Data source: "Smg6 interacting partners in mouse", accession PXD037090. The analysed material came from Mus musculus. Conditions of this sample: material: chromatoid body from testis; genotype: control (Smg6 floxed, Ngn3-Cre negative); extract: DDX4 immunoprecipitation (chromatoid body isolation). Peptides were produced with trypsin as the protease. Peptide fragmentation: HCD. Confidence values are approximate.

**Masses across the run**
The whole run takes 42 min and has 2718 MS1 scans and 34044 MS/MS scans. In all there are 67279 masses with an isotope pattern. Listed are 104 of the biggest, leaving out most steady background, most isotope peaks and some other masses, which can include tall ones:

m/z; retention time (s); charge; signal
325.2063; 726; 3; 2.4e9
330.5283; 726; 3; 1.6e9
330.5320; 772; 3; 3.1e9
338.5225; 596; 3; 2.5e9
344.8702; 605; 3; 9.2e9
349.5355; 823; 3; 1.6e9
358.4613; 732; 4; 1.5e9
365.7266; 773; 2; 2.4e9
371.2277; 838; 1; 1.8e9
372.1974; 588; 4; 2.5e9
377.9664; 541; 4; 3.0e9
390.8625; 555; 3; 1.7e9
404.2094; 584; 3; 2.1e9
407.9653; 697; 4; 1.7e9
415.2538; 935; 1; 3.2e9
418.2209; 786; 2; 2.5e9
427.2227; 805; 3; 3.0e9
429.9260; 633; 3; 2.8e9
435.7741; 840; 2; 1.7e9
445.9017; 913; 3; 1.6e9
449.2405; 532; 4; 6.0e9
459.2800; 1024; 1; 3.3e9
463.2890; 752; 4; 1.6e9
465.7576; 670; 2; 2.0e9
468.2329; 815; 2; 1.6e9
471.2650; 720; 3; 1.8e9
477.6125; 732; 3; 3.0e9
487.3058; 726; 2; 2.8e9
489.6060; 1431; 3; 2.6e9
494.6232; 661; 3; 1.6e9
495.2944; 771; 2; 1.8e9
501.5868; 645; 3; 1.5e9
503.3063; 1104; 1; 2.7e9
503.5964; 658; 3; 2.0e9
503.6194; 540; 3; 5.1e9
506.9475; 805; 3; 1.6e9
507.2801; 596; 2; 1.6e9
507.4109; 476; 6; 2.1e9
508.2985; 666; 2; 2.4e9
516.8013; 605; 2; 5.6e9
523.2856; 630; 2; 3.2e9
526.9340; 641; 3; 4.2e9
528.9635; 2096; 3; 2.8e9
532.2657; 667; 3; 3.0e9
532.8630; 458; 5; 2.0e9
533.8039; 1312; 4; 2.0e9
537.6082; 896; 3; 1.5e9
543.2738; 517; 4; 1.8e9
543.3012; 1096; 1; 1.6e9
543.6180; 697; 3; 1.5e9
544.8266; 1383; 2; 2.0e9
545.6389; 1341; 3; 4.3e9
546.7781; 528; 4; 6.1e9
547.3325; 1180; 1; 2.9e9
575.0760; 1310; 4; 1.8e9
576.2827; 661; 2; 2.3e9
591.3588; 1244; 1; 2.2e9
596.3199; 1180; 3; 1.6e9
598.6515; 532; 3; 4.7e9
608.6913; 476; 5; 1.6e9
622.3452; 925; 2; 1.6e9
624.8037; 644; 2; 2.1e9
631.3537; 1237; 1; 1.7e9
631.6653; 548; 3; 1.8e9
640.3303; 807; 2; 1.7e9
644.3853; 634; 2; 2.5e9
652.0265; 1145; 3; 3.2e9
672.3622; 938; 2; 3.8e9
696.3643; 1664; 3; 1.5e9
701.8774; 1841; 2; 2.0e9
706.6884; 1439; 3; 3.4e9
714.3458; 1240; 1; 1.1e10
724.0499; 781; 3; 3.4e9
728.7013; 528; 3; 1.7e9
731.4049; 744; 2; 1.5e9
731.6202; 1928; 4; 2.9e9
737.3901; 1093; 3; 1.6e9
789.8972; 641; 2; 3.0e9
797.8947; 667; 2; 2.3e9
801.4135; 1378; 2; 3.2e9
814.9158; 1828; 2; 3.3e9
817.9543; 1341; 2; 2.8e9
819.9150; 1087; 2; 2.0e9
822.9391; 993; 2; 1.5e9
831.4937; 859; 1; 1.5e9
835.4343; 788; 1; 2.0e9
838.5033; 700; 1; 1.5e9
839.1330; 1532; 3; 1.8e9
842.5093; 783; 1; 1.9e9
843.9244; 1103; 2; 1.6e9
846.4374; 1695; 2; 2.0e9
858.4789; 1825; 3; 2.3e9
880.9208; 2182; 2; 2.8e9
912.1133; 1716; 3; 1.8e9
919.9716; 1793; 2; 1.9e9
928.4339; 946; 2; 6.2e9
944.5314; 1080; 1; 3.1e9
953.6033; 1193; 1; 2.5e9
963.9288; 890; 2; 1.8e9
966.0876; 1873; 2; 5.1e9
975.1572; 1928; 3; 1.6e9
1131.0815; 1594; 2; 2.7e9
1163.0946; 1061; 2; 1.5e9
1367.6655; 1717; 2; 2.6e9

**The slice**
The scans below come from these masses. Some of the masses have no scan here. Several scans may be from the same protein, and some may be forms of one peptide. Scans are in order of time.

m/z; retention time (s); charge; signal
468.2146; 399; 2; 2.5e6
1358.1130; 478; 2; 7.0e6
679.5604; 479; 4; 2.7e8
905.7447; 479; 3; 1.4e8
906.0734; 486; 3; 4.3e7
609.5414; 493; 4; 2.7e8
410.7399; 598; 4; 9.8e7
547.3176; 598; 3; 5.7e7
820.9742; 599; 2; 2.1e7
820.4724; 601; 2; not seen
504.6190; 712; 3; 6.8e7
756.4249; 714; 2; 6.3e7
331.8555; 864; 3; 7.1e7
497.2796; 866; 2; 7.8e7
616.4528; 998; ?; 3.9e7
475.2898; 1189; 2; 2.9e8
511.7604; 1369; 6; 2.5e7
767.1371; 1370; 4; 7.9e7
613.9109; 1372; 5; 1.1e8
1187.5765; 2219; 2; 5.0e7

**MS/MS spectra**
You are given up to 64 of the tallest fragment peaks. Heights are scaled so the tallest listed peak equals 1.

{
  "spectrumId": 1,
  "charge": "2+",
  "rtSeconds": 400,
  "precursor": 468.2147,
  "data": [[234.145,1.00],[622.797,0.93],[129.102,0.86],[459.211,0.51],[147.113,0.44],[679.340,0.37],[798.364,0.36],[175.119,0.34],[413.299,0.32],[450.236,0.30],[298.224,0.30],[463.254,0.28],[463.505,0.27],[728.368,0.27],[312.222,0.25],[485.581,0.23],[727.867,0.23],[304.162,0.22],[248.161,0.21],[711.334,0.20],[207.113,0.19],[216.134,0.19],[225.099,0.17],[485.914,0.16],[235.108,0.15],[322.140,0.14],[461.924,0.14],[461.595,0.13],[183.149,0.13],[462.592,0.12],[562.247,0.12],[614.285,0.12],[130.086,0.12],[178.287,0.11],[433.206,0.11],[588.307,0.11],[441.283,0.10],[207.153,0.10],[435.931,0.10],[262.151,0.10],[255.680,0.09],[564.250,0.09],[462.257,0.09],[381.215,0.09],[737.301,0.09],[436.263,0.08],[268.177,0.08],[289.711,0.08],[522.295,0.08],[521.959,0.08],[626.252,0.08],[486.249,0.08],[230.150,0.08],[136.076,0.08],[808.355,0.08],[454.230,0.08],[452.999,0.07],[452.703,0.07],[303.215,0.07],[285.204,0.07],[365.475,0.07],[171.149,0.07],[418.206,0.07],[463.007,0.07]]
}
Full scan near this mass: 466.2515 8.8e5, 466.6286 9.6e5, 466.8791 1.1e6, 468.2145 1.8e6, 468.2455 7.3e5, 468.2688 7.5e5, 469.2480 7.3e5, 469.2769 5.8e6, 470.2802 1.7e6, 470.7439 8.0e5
Explained peaks:
m/z 147.113: y1+
m/z 454.230: y4+
m/z 711.334: y7+
m/z 798.364: y8+
m/z 225.099: b2+
m/z 626.252: b7+
m/z 129.102: y1-H2O+
m/z 130.086: y1-NH3+
m/z 459.211: precursor-H2O++
m/z 136.076: immonium Y
Peptide: HSGAESGYK 99%
Protein: Cell growth-regulating nucleolar protein (Lyar, Q08288)

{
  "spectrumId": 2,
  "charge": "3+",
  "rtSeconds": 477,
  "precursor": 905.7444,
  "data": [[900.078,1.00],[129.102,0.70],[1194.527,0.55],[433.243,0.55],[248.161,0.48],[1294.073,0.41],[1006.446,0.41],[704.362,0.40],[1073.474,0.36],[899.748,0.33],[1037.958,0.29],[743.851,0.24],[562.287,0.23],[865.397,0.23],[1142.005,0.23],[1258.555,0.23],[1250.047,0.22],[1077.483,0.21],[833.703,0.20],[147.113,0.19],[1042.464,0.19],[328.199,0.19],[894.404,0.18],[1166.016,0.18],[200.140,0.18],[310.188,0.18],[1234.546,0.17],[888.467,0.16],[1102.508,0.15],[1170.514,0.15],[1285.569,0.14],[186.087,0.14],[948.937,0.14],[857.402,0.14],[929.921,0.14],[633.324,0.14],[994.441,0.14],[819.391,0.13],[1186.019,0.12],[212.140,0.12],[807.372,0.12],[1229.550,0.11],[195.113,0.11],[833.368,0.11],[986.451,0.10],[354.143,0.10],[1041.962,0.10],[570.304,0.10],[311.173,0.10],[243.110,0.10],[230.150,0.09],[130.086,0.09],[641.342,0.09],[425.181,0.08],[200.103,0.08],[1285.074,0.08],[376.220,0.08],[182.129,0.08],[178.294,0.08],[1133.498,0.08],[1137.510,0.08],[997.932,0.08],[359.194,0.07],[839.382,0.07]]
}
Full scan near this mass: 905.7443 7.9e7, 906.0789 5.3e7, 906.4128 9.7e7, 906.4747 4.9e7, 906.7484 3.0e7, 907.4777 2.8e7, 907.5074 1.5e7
Explained peaks:
m/z 147.113: y1+
m/z 248.161: y2+
m/z 376.220: y3+
m/z 433.243: y4+
m/z 562.287: y5+
m/z 633.324: y6+
m/z 704.362: y7+
m/z 819.391: y8+
m/z 1102.508: y11+
m/z 743.851: y15++
m/z 865.397: y18++
m/z 929.921: y19++
m/z 994.441: y20++
m/z 1037.958: y21++
m/z 1073.474: y22++
m/z 1137.510: y23++
m/z 1166.016: y24++
m/z 1194.527: y25++
m/z 1258.555: y26++
m/z 1294.073: y27++
m/z 200.140: b2+
m/z 328.199: b3+
m/z 570.304: b6+
m/z 641.342: b7+
m/z 986.451: b10+
m/z 1229.550: b13+
m/z 807.372: b17++
m/z 948.937: b20++
m/z 1006.446: b21++
m/z 1041.962: b22++
m/z 1077.483: b23++
m/z 1142.005: b24++
m/z 1170.514: b25++
m/z 1234.546: b26++
m/z 1285.074: b27++
m/z 129.102: y1-H2O+
m/z 130.086: y1-NH3+
m/z 230.150: y2-H2O+
m/z 359.194: y3-NH3+
m/z 1186.019: y25-NH3++
m/z 1250.047: y26-NH3++
m/z 1285.569: y27-NH3++
m/z 182.129: b2-H2O+
m/z 310.188: b3-H2O+
m/z 311.173: b3-NH3+
m/z 997.932: b21-NH3++
m/z 1133.498: b24-NH3++
m/z 899.748: precursor-H2O+++
m/z 900.078: precursor-NH3+++
m/z 186.087: internal QG
m/z 200.103: internal AQ
m/z 243.110: internal QGG
m/z 1042.464: b22++ iso1
Peptide: KAQGGQASEEGADRNGGPGEDAAEGQTK 99%
Protein: Cell growth-regulating nucleolar protein (Lyar, Q08288)

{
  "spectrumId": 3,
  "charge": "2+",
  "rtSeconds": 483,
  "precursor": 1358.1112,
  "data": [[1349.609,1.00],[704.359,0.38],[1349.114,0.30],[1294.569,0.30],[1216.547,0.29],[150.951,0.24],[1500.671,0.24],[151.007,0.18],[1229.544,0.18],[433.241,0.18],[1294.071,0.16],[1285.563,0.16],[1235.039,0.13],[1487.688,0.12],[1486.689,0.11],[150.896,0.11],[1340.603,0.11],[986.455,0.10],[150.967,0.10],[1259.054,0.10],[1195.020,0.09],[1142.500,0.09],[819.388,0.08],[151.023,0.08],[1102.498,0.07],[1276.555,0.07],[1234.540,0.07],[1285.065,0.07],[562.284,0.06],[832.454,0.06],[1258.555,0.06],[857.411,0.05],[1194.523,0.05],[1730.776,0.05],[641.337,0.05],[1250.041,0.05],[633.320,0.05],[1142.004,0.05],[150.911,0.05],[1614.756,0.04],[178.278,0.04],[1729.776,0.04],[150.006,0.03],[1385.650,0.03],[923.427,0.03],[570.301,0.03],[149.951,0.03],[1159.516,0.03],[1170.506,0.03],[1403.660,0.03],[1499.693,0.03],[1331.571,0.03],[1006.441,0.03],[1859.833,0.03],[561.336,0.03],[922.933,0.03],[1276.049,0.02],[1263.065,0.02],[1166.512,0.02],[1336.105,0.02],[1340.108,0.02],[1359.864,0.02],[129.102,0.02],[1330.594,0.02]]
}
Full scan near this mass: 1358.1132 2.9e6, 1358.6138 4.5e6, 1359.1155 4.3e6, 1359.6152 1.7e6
The same neutral mass as scan 2, in a different charge state and at about the same time. The peaks in common include that scan's y5+, y6+, y7+, y8+, y11+, y25++, y26++ and y27++.
Explained peaks:
m/z 433.241: y4+
m/z 562.284: y5+
m/z 633.320: y6+
m/z 704.359: y7+
m/z 819.388: y8+
m/z 1102.498: y11+
m/z 1159.516: y12+
m/z 1216.547: y13+
m/z 1330.594: y14+
m/z 1486.689: y15+
m/z 1729.776: y18+
m/z 1194.523: y25++
m/z 1258.555: y26++
m/z 1294.071: y27++
m/z 570.301: b6+
m/z 641.337: b7+
m/z 857.411: b9+
m/z 986.455: b10+
m/z 1229.544: b13+
m/z 1385.650: b14+
m/z 1499.693: b15+
m/z 1006.441: b21++
m/z 1142.004: b24++
m/z 1170.506: b25++
m/z 1234.540: b26++
m/z 1285.065: b27++
m/z 129.102: y1-H2O+
m/z 1142.500: y12-NH3+
m/z 1250.041: y26-NH3++
m/z 1285.563: y27-NH3++
m/z 1276.049: b27-H2O++
m/z 1276.555: b27-NH3++
m/z 1349.114: precursor-H2O++
m/z 1349.609: precursor-NH3++
m/z 1195.020: y25++ iso1
m/z 1235.039: b26++ iso1
m/z 1259.054: y26++ iso1
m/z 1294.569: y27++ iso1
m/z 1487.688: y15+ iso1
m/z 1730.776: y18+ iso1
Peptide: KAQGGQASEEGADRNGGPGEDAAEGQTK 99%
Protein: Cell growth-regulating nucleolar protein (Lyar, Q08288)

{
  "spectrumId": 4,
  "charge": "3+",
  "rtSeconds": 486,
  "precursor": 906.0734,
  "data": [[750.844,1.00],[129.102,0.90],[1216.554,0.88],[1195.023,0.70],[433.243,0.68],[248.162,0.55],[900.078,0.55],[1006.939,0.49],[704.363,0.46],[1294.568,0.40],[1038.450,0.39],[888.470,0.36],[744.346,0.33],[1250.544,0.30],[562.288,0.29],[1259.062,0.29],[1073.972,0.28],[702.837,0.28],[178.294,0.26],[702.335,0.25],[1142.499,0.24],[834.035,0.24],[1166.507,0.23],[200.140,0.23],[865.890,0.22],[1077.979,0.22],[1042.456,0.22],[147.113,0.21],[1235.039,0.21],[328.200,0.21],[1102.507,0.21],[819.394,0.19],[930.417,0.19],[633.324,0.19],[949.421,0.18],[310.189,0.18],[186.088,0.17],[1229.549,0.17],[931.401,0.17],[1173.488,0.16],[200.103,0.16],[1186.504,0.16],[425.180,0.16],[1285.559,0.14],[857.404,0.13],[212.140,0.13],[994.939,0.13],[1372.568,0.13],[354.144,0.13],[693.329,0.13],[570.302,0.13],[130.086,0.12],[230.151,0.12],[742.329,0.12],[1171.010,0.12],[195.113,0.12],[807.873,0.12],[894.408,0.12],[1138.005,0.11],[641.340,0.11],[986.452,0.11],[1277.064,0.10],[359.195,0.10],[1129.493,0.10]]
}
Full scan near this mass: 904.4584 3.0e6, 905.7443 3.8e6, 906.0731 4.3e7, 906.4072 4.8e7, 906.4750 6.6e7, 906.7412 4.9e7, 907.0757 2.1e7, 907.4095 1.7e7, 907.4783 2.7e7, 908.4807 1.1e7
Against scan 2, the neutral mass is about 0.99 Da heavier. The peaks in common include scan 2's y1+, y2+, y4+, y5+, y6+, y7+, y8+ and y11+. Moved by the same mass, divided by the ion's charge: scan 2's b17++ to 807.873, b20++ to 949.421, b21++ to 1006.939, b22++ to 1042.456, b23++ to 1077.979.
Explained peaks:
m/z 147.113: y1+
m/z 248.162: y2+
m/z 433.243: y4+
m/z 562.288: y5+
m/z 633.324: y6+
m/z 704.363: y7+
m/z 819.394: y8+
m/z 1102.507: y11+
m/z 1216.554: y13+
m/z 744.346: y15++
m/z 865.890: y18++
m/z 930.417: y19++
m/z 994.939: y20++
m/z 1038.450: y21++
m/z 1073.972: y22++
m/z 1138.005: y23++
m/z 1166.507: y24++
m/z 1195.023: y25++
m/z 1259.062: y26++
m/z 1294.568: y27++
m/z 200.140: b2+
m/z 328.200: b3+
m/z 570.302: b6+
m/z 641.340: b7+
m/z 986.452: b10+
m/z 1229.549: b13+
m/z 693.329: b14++
m/z 750.844: b15++
m/z 807.873: b17++
m/z 949.421: b20++
m/z 1006.939: b21++
m/z 1042.456: b22++
m/z 1077.979: b23++
m/z 1142.499: b24++
m/z 1171.010: b25++
m/z 1235.039: b26++
m/z 1285.559: b27++
m/z 129.102: y1-H2O+
m/z 130.086: y1-NH3+
m/z 230.151: y2-H2O+
m/z 359.195: y3-NH3+
m/z 931.401: y9-NH3+
m/z 1129.493: y23-NH3++
m/z 1186.504: y25-NH3++
m/z 1250.544: y26-NH3++
m/z 310.189: b3-H2O+
m/z 742.329: b15-NH3++
m/z 1277.064: b27-NH3++
m/z 900.078: precursor-H2O+++
m/z 186.088: internal QG
m/z 200.103: internal AQ
Peptide: KAQGGQASEEGADRN[Deamidated]GGPGEDAAEGQTK 99%
Protein: Cell growth-regulating nucleolar protein (Lyar, Q08288)

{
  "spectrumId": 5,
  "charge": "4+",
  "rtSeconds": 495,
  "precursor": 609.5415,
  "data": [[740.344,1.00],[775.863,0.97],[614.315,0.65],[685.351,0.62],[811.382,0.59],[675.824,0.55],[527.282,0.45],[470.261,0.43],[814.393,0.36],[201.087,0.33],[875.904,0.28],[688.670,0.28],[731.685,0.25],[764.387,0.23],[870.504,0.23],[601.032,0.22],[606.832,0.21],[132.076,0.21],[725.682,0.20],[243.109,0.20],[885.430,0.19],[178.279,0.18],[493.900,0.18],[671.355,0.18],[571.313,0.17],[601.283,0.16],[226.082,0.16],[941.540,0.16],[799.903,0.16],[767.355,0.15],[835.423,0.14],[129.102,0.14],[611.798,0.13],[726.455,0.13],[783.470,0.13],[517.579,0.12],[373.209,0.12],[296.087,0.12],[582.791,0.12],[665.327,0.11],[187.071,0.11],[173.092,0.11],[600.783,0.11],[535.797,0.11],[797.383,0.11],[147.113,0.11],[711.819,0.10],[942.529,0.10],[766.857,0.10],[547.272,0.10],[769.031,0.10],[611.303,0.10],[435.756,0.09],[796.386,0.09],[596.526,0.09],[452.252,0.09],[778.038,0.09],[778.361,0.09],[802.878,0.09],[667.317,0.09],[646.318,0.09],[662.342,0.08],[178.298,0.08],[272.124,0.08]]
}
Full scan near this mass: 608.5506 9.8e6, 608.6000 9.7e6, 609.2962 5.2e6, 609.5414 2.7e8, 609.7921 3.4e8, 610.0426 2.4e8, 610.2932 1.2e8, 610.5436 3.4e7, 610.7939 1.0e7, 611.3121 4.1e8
Explained peaks:
m/z 147.113: y1+
m/z 373.209: y3+
m/z 470.261: y4+
m/z 527.282: y5+
m/z 614.315: y6+
m/z 685.351: y7+
m/z 814.393: y8+
m/z 885.430: y9+
m/z 129.102: b2++
m/z 547.272: b10++
m/z 582.791: b11++
m/z 611.303: b12++
m/z 675.824: b13++
m/z 740.344: b14++
m/z 493.900: b14+++
m/z 775.863: b15++
m/z 517.579: b15+++
m/z 811.382: b16++
m/z 875.904: b17++
m/z 452.252: y4-H2O+
m/z 796.386: y8-H2O+
m/z 766.857: b15-H2O++
m/z 767.355: b15-NH3++
m/z 173.092: internal EA-CO
m/z 187.071: internal GE
m/z 201.087: internal EA
m/z 243.109: internal NQ
m/z 272.124: internal EAA
Peptide: KKNQEAGHEAAGEEAAEASGPPEK 90%
Protein: Cell growth-regulating nucleolar protein (Lyar, Q08288)

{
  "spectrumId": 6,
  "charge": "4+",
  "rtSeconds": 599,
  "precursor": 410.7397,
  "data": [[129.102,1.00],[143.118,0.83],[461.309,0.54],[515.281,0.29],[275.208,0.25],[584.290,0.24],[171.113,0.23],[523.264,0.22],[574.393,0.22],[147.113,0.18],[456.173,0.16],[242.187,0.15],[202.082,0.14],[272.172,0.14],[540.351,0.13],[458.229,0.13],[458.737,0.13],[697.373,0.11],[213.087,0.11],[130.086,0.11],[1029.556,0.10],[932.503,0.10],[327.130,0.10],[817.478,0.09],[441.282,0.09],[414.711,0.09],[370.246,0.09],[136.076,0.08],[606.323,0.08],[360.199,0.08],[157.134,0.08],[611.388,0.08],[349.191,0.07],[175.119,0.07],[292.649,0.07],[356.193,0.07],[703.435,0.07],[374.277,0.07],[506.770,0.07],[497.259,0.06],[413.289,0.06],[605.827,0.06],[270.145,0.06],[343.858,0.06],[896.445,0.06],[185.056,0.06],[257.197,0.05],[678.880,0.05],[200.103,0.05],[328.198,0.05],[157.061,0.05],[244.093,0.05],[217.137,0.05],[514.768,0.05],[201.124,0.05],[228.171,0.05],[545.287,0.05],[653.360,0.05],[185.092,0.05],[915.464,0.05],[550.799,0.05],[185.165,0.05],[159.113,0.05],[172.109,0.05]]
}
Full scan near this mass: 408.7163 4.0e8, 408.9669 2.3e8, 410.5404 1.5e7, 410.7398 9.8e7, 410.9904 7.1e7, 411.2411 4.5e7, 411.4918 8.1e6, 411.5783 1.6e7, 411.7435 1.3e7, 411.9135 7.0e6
Explained peaks:
m/z 147.113: y1+
m/z 275.208: y2+
m/z 374.277: y3+
m/z 461.309: y4+
m/z 574.393: y5+
m/z 703.435: y6+
m/z 817.478: y7+
m/z 932.503: y8+
m/z 1029.556: y9+
m/z 515.281: y9++
m/z 343.858: y9+++
m/z 550.799: y10++
m/z 678.880: y12++
m/z 171.113: b2+
m/z 540.351: b5+
m/z 611.388: b6+
m/z 129.102: y1-H2O+
m/z 130.086: y1-NH3+
m/z 257.197: y2-H2O+
m/z 506.770: y9-NH3++
m/z 605.827: y11-H2O++
m/z 606.323: y11-NH3++
m/z 143.118: a2+
m/z 172.109: internal QA-CO
m/z 185.092: internal PD-CO
m/z 200.103: internal QA
m/z 201.124: internal IS
m/z 213.087: internal PD
m/z 228.171: internal VK
m/z 242.187: internal LK
m/z 244.093: internal NE
m/z 327.130: internal PDN
m/z 328.198: internal KQA
m/z 370.246: internal LKQ
m/z 441.282: internal LKQA
m/z 456.173: internal PDNE
Peptide: AVLKQAPDNEISVKK 99%
Protein: Cell growth-regulating nucleolar protein (Lyar, Q08288)

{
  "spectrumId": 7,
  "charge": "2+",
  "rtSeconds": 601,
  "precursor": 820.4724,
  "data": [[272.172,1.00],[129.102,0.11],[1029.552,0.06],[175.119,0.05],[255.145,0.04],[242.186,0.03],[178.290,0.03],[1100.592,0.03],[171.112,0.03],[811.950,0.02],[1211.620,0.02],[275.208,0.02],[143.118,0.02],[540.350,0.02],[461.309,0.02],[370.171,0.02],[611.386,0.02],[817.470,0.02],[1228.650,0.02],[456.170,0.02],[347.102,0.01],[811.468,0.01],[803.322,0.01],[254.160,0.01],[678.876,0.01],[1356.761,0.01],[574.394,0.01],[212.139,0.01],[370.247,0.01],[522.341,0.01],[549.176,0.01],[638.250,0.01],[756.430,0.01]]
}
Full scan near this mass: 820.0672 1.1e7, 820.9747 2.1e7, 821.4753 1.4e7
The same neutral mass as scan 6, at another charge and at about the same time. Recurring here: scan 6's b5+, b6+, y2+, y4+, y5+, y7+, y9+ and y12++.
Explained peaks:
m/z 275.208: y2+
m/z 461.309: y4+
m/z 574.394: y5+
m/z 817.470: y7+
m/z 1029.552: y9+
m/z 1100.592: y10+
m/z 1228.650: y11+
m/z 678.876: y12++
m/z 171.112: b2+
m/z 540.350: b5+
m/z 611.386: b6+
m/z 129.102: y1-H2O+
m/z 1211.620: y11-NH3+
m/z 522.341: b5-H2O+
m/z 143.118: a2+
m/z 811.468: precursor-H2O++
m/z 811.950: precursor-NH3++
m/z 370.247: internal LKQ
m/z 456.170: internal PDNE
Peptide: AVLKQAPDNEISVKK 99%
Protein: Cell growth-regulating nucleolar protein (Lyar, Q08288)

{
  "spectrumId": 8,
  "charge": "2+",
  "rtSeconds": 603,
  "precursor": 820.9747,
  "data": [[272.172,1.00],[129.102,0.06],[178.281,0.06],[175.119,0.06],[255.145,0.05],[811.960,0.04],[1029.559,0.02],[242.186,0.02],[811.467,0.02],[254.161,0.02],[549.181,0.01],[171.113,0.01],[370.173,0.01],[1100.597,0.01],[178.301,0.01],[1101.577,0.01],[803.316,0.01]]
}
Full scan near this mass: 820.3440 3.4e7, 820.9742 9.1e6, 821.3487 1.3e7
Explained peaks:
m/z 1029.559: y9+
m/z 1100.597: y10+
m/z 171.113: b2+
m/z 129.102: y1-H2O+
m/z 811.467: precursor-H2O++
m/z 811.960: precursor-NH3++
Peptide: AVLKQAPDNEISVKK picked at isotope +1 60%
Protein: Cell growth-regulating nucleolar protein (Lyar, Q08288), if the peptide is right

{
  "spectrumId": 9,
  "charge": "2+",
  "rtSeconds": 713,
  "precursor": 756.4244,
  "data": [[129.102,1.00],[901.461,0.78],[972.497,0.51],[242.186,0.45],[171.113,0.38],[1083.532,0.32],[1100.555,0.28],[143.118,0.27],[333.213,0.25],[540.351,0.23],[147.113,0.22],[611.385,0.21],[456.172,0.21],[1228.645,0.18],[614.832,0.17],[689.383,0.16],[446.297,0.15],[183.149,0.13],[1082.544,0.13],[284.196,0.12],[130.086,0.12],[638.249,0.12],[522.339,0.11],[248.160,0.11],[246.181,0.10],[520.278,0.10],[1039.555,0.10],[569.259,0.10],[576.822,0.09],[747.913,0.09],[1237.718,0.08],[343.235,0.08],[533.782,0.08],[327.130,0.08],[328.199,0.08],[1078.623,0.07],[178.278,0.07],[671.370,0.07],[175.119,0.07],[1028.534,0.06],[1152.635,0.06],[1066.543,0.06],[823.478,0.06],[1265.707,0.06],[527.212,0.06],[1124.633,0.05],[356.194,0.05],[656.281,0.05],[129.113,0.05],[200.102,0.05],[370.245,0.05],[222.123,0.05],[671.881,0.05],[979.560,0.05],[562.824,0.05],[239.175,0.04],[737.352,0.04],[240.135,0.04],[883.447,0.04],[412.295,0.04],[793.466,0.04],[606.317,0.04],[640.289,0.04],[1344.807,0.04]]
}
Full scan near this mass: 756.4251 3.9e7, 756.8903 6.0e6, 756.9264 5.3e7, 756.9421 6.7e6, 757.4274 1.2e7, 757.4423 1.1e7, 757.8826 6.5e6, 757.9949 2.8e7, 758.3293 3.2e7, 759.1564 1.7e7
Relative to scan 6, this peptide measures about 128.10 Da lighter. Shared peaks include that scan's b2+, b5+, b6+ and y1+. Moved by the same mass: scan 6's y3+ to 246.181 (y2+ here), y4+ to 333.213 (y3+ here), y5+ to 446.297 (y4+ here), y7+ to 689.383 (y6+ here), y9+ to 901.461 (y8+ here).
Explained peaks:
m/z 147.113: y1+
m/z 246.181: y2+
m/z 333.213: y3+
m/z 446.297: y4+
m/z 689.383: y6+
m/z 901.461: y8+
m/z 972.497: y9+
m/z 1100.555: y10+
m/z 1228.645: y11+
m/z 614.832: y11++
m/z 671.370: y12++
m/z 171.113: b2+
m/z 284.196: b3+
m/z 412.295: b4+
m/z 540.351: b5+
m/z 611.385: b6+
m/z 1066.543: b10+
m/z 533.782: b10++
m/z 129.102: y1-H2O+
m/z 130.086: y1-NH3+
m/z 883.447: y8-H2O+
m/z 1082.544: y10-H2O+
m/z 1083.532: y10-NH3+
m/z 606.317: y11-NH3++
m/z 522.339: b5-H2O+
m/z 143.118: a2+
m/z 747.913: precursor-NH3++
m/z 200.102: internal QA
m/z 242.186: internal LK
m/z 327.130: internal PDN
m/z 328.199: internal KQA
m/z 370.245: internal LKQ
m/z 456.172: internal PDNE
m/z 569.259: internal PDNEI
Peptide: AVLKQAPDNEISVK 99%
Protein: Cell growth-regulating nucleolar protein (Lyar, Q08288)

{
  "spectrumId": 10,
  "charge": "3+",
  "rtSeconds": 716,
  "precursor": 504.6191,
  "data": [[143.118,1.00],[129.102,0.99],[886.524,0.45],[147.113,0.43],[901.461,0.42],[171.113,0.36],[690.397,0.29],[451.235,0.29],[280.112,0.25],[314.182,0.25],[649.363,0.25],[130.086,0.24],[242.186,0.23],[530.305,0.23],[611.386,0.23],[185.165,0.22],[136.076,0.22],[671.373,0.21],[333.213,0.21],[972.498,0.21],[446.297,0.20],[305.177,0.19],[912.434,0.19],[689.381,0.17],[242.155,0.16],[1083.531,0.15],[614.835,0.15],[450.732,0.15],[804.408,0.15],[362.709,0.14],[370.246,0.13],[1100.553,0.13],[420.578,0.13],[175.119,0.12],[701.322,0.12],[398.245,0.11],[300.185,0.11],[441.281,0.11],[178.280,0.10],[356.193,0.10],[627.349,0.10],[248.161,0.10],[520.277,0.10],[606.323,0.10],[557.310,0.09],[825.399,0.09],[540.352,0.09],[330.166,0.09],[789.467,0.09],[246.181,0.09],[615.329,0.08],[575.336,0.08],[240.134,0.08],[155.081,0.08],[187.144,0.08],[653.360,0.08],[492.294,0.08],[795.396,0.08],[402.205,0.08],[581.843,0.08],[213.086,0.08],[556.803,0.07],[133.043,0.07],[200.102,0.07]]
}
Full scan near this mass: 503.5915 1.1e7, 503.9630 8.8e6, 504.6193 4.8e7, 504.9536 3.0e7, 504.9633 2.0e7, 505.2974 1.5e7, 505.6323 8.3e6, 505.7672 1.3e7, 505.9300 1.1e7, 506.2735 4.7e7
The same neutral mass as scan 9, in a different charge state and at about the same time. Recurring here: that scan's y3+, y4+, y6+, y8+, y9+, y10+, y11++ and y12++.
Explained peaks:
m/z 147.113: y1+
m/z 246.181: y2+
m/z 333.213: y3+
m/z 446.297: y4+
m/z 575.336: y5+
m/z 689.381: y6+
m/z 804.408: y7+
m/z 901.461: y8+
m/z 451.235: y8++
m/z 972.498: y9+
m/z 1100.553: y10+
m/z 614.835: y11++
m/z 671.373: y12++
m/z 171.113: b2+
m/z 540.352: b5+
m/z 611.386: b6+
m/z 129.102: y1-H2O+
m/z 130.086: y1-NH3+
m/z 1083.531: y10-NH3+
m/z 143.118: a2+
m/z 200.102: internal QA
m/z 213.086: internal PD
m/z 242.186: internal LK
m/z 330.166: internal EIS
m/z 370.246: internal LKQ
m/z 441.281: internal LKQA
Peptide: AVLKQAPDNEISVK 99%
Protein: Cell growth-regulating nucleolar protein (Lyar, Q08288)

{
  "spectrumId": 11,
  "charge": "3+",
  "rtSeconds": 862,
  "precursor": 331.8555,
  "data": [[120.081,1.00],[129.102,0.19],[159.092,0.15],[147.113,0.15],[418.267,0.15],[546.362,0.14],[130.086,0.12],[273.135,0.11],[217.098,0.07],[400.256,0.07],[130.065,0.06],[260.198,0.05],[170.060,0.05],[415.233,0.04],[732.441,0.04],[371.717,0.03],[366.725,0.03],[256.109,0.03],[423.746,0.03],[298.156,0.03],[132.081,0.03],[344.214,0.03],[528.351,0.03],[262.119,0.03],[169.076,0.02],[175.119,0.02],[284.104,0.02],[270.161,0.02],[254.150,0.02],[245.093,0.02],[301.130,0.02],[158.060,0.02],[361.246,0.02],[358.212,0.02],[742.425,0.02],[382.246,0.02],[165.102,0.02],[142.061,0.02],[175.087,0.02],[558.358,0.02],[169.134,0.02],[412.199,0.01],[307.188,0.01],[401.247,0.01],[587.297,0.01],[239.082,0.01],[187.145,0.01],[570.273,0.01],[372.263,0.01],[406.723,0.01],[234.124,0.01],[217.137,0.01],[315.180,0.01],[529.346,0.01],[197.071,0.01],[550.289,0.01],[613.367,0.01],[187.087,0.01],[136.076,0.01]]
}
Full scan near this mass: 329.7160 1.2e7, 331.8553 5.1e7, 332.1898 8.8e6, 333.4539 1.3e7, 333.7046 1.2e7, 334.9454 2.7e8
Explained peaks:
m/z 147.113: y1+
m/z 260.198: y2+
m/z 361.246: y3+
m/z 418.267: y4+
m/z 546.362: y5+
m/z 732.441: y6+
m/z 366.725: y6++
m/z 423.746: y7++
m/z 262.119: b2+
m/z 129.102: y1-H2O+
m/z 130.086: y1-NH3+
m/z 400.256: y4-H2O+
m/z 528.351: y5-H2O+
m/z 358.212: y6-NH3++
m/z 415.233: y7-NH3++
m/z 245.093: b2-NH3+
m/z 234.124: a2+
m/z 273.135: internal NW-CO
m/z 301.130: internal NW
m/z 315.180: internal WK
m/z 120.081: immonium F
m/z 159.092: immonium W
Peptide: FNWKGTIK 99%
Protein: Cell growth-regulating nucleolar protein (Lyar, Q08288)

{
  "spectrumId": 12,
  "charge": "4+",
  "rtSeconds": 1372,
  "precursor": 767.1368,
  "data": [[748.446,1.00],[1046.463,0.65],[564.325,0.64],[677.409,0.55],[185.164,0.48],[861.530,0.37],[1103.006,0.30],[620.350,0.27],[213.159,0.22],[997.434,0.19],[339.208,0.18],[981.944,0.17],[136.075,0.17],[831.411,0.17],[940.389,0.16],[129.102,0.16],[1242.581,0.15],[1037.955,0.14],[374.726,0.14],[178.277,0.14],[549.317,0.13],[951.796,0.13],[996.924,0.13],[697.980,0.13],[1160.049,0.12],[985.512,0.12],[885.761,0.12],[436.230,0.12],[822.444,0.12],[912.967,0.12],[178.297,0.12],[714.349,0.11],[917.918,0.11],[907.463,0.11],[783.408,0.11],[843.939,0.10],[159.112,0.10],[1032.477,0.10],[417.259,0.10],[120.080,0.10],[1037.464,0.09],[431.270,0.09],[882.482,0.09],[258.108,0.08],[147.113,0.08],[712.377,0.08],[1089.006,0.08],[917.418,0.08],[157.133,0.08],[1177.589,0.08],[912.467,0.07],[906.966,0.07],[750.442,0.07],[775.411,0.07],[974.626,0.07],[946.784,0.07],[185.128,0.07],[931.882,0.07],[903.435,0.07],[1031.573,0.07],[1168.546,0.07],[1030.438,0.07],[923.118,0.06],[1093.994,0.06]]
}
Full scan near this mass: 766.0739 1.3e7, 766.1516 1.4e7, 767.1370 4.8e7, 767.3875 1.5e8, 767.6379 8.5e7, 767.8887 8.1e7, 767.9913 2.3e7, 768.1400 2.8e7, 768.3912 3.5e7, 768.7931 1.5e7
Explained peaks:
m/z 147.113: y1+
m/z 417.259: y3+
m/z 564.325: y4+
m/z 677.409: y5+
m/z 339.208: y5++
m/z 748.446: y6+
m/z 374.726: y6++
m/z 861.530: y7+
m/z 431.270: y7++
m/z 775.411: y13++
m/z 843.939: y14++
m/z 912.467: y15++
m/z 1177.589: y20++
m/z 951.796: y24+++
m/z 213.159: b2+
m/z 712.377: b6+
m/z 783.408: b7+
m/z 882.482: b8+
m/z 1242.581: b11+
m/z 917.418: b16++
m/z 981.944: b17++
m/z 1046.463: b18++
m/z 697.980: b18+++
m/z 1103.006: b19++
m/z 129.102: y1-H2O+
m/z 1037.464: b18-H2O++
m/z 1037.955: b18-NH3++
m/z 1093.994: b19-H2O++
m/z 185.164: a2+
m/z 157.133: internal IA-CO
m/z 185.128: internal IA
m/z 120.080: immonium F
m/z 136.075: immonium Y
m/z 912.967: y15++ iso1
m/z 917.918: b16++ iso1
Peptide: VIAQYHAVMNDHHTSEEELLAIFNRK 99%
Protein: Cell growth-regulating nucleolar protein (Lyar, Q08288)

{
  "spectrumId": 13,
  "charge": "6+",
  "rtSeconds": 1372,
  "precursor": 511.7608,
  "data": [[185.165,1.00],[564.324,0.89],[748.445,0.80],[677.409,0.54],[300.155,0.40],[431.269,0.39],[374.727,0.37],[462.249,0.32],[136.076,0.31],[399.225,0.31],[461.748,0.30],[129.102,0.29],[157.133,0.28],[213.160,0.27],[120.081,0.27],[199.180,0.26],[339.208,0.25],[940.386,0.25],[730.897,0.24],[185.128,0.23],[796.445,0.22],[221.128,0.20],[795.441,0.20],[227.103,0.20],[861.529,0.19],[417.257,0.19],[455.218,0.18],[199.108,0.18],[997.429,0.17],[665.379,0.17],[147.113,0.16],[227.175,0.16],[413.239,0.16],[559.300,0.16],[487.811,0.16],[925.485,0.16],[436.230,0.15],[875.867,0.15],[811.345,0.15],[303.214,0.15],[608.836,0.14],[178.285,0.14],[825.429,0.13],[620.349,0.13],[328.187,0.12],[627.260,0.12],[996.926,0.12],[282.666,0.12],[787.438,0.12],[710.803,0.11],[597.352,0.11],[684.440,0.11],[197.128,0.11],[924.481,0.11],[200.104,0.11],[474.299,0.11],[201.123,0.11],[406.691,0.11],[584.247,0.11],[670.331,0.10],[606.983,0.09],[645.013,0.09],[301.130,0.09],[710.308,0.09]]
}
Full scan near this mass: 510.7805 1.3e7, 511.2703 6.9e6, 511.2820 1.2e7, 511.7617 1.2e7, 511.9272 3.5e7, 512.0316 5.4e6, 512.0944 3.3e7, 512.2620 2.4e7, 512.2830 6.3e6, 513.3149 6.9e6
Same neutral mass as scan 12, in a different charge state and at about the same time. Recurring here: that scan's y3+, y4+, y5+, y5++, y6+, y6++, y7+ and y7++.
Explained peaks:
m/z 147.113: y1+
m/z 303.214: y2+
m/z 417.257: y3+
m/z 564.324: y4+
m/z 282.666: y4++
m/z 677.409: y5+
m/z 339.208: y5++
m/z 748.445: y6+
m/z 374.727: y6++
m/z 861.529: y7+
m/z 431.269: y7++
m/z 487.811: y8++
m/z 213.160: b2+
m/z 129.102: y1-H2O+
m/z 185.165: a2+
m/z 157.133: internal IA-CO
m/z 185.128: internal IA
m/z 199.180: internal LL-CO
m/z 200.104: internal AQ
m/z 227.175: internal LL
m/z 301.130: internal YH
m/z 120.081: immonium F
m/z 136.076: immonium Y
Peptide: VIAQYHAVMNDHHTSEEELLAIFNRK 90%
Protein: Cell growth-regulating nucleolar protein (Lyar, Q08288)

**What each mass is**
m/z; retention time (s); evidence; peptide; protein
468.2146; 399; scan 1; HSGAESGYK; Lyar
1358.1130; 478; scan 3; KAQGGQASEEGADRNGGPGEDAAEGQTK; Lyar
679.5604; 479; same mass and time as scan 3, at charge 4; KAQGGQASEEGADRNGGPGEDAAEGQTK; Lyar
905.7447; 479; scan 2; KAQGGQASEEGADRNGGPGEDAAEGQTK; Lyar
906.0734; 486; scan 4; KAQGGQASEEGADRN[Deamidated]GGPGEDAAEGQTK; Lyar
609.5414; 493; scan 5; KKNQEAGHEAAGEEAAEASGPPEK; Lyar
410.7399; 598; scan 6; AVLKQAPDNEISVKK; Lyar
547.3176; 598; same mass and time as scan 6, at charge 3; AVLKQAPDNEISVKK; Lyar
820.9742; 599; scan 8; AVLKQAPDNEISVKK picked at isotope +1 (uncertain); Lyar, if the peptide is right
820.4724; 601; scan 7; AVLKQAPDNEISVKK; Lyar
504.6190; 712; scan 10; AVLKQAPDNEISVK; Lyar
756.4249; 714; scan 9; AVLKQAPDNEISVK; Lyar
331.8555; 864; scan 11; FNWKGTIK; Lyar
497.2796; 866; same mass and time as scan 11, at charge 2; FNWKGTIK; Lyar
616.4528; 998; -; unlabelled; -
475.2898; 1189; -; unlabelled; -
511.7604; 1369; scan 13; VIAQYHAVMNDHHTSEEELLAIFNRK; Lyar
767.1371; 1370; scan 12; VIAQYHAVMNDHHTSEEELLAIFNRK; Lyar
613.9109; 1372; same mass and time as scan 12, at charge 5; VIAQYHAVMNDHHTSEEELLAIFNRK; Lyar
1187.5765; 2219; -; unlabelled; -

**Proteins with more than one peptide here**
- Scans 1, 2, 3, 4, 5, 6, 7, 9, 10, 11, 12 and 13: 7 peptides of Cell growth-regulating nucleolar protein (Lyar, Q08288). These scans cover residues 221-244, 246-273, 284-292, 318-340 and 345-370 of its 388 residues. Scan 8 may belong here too.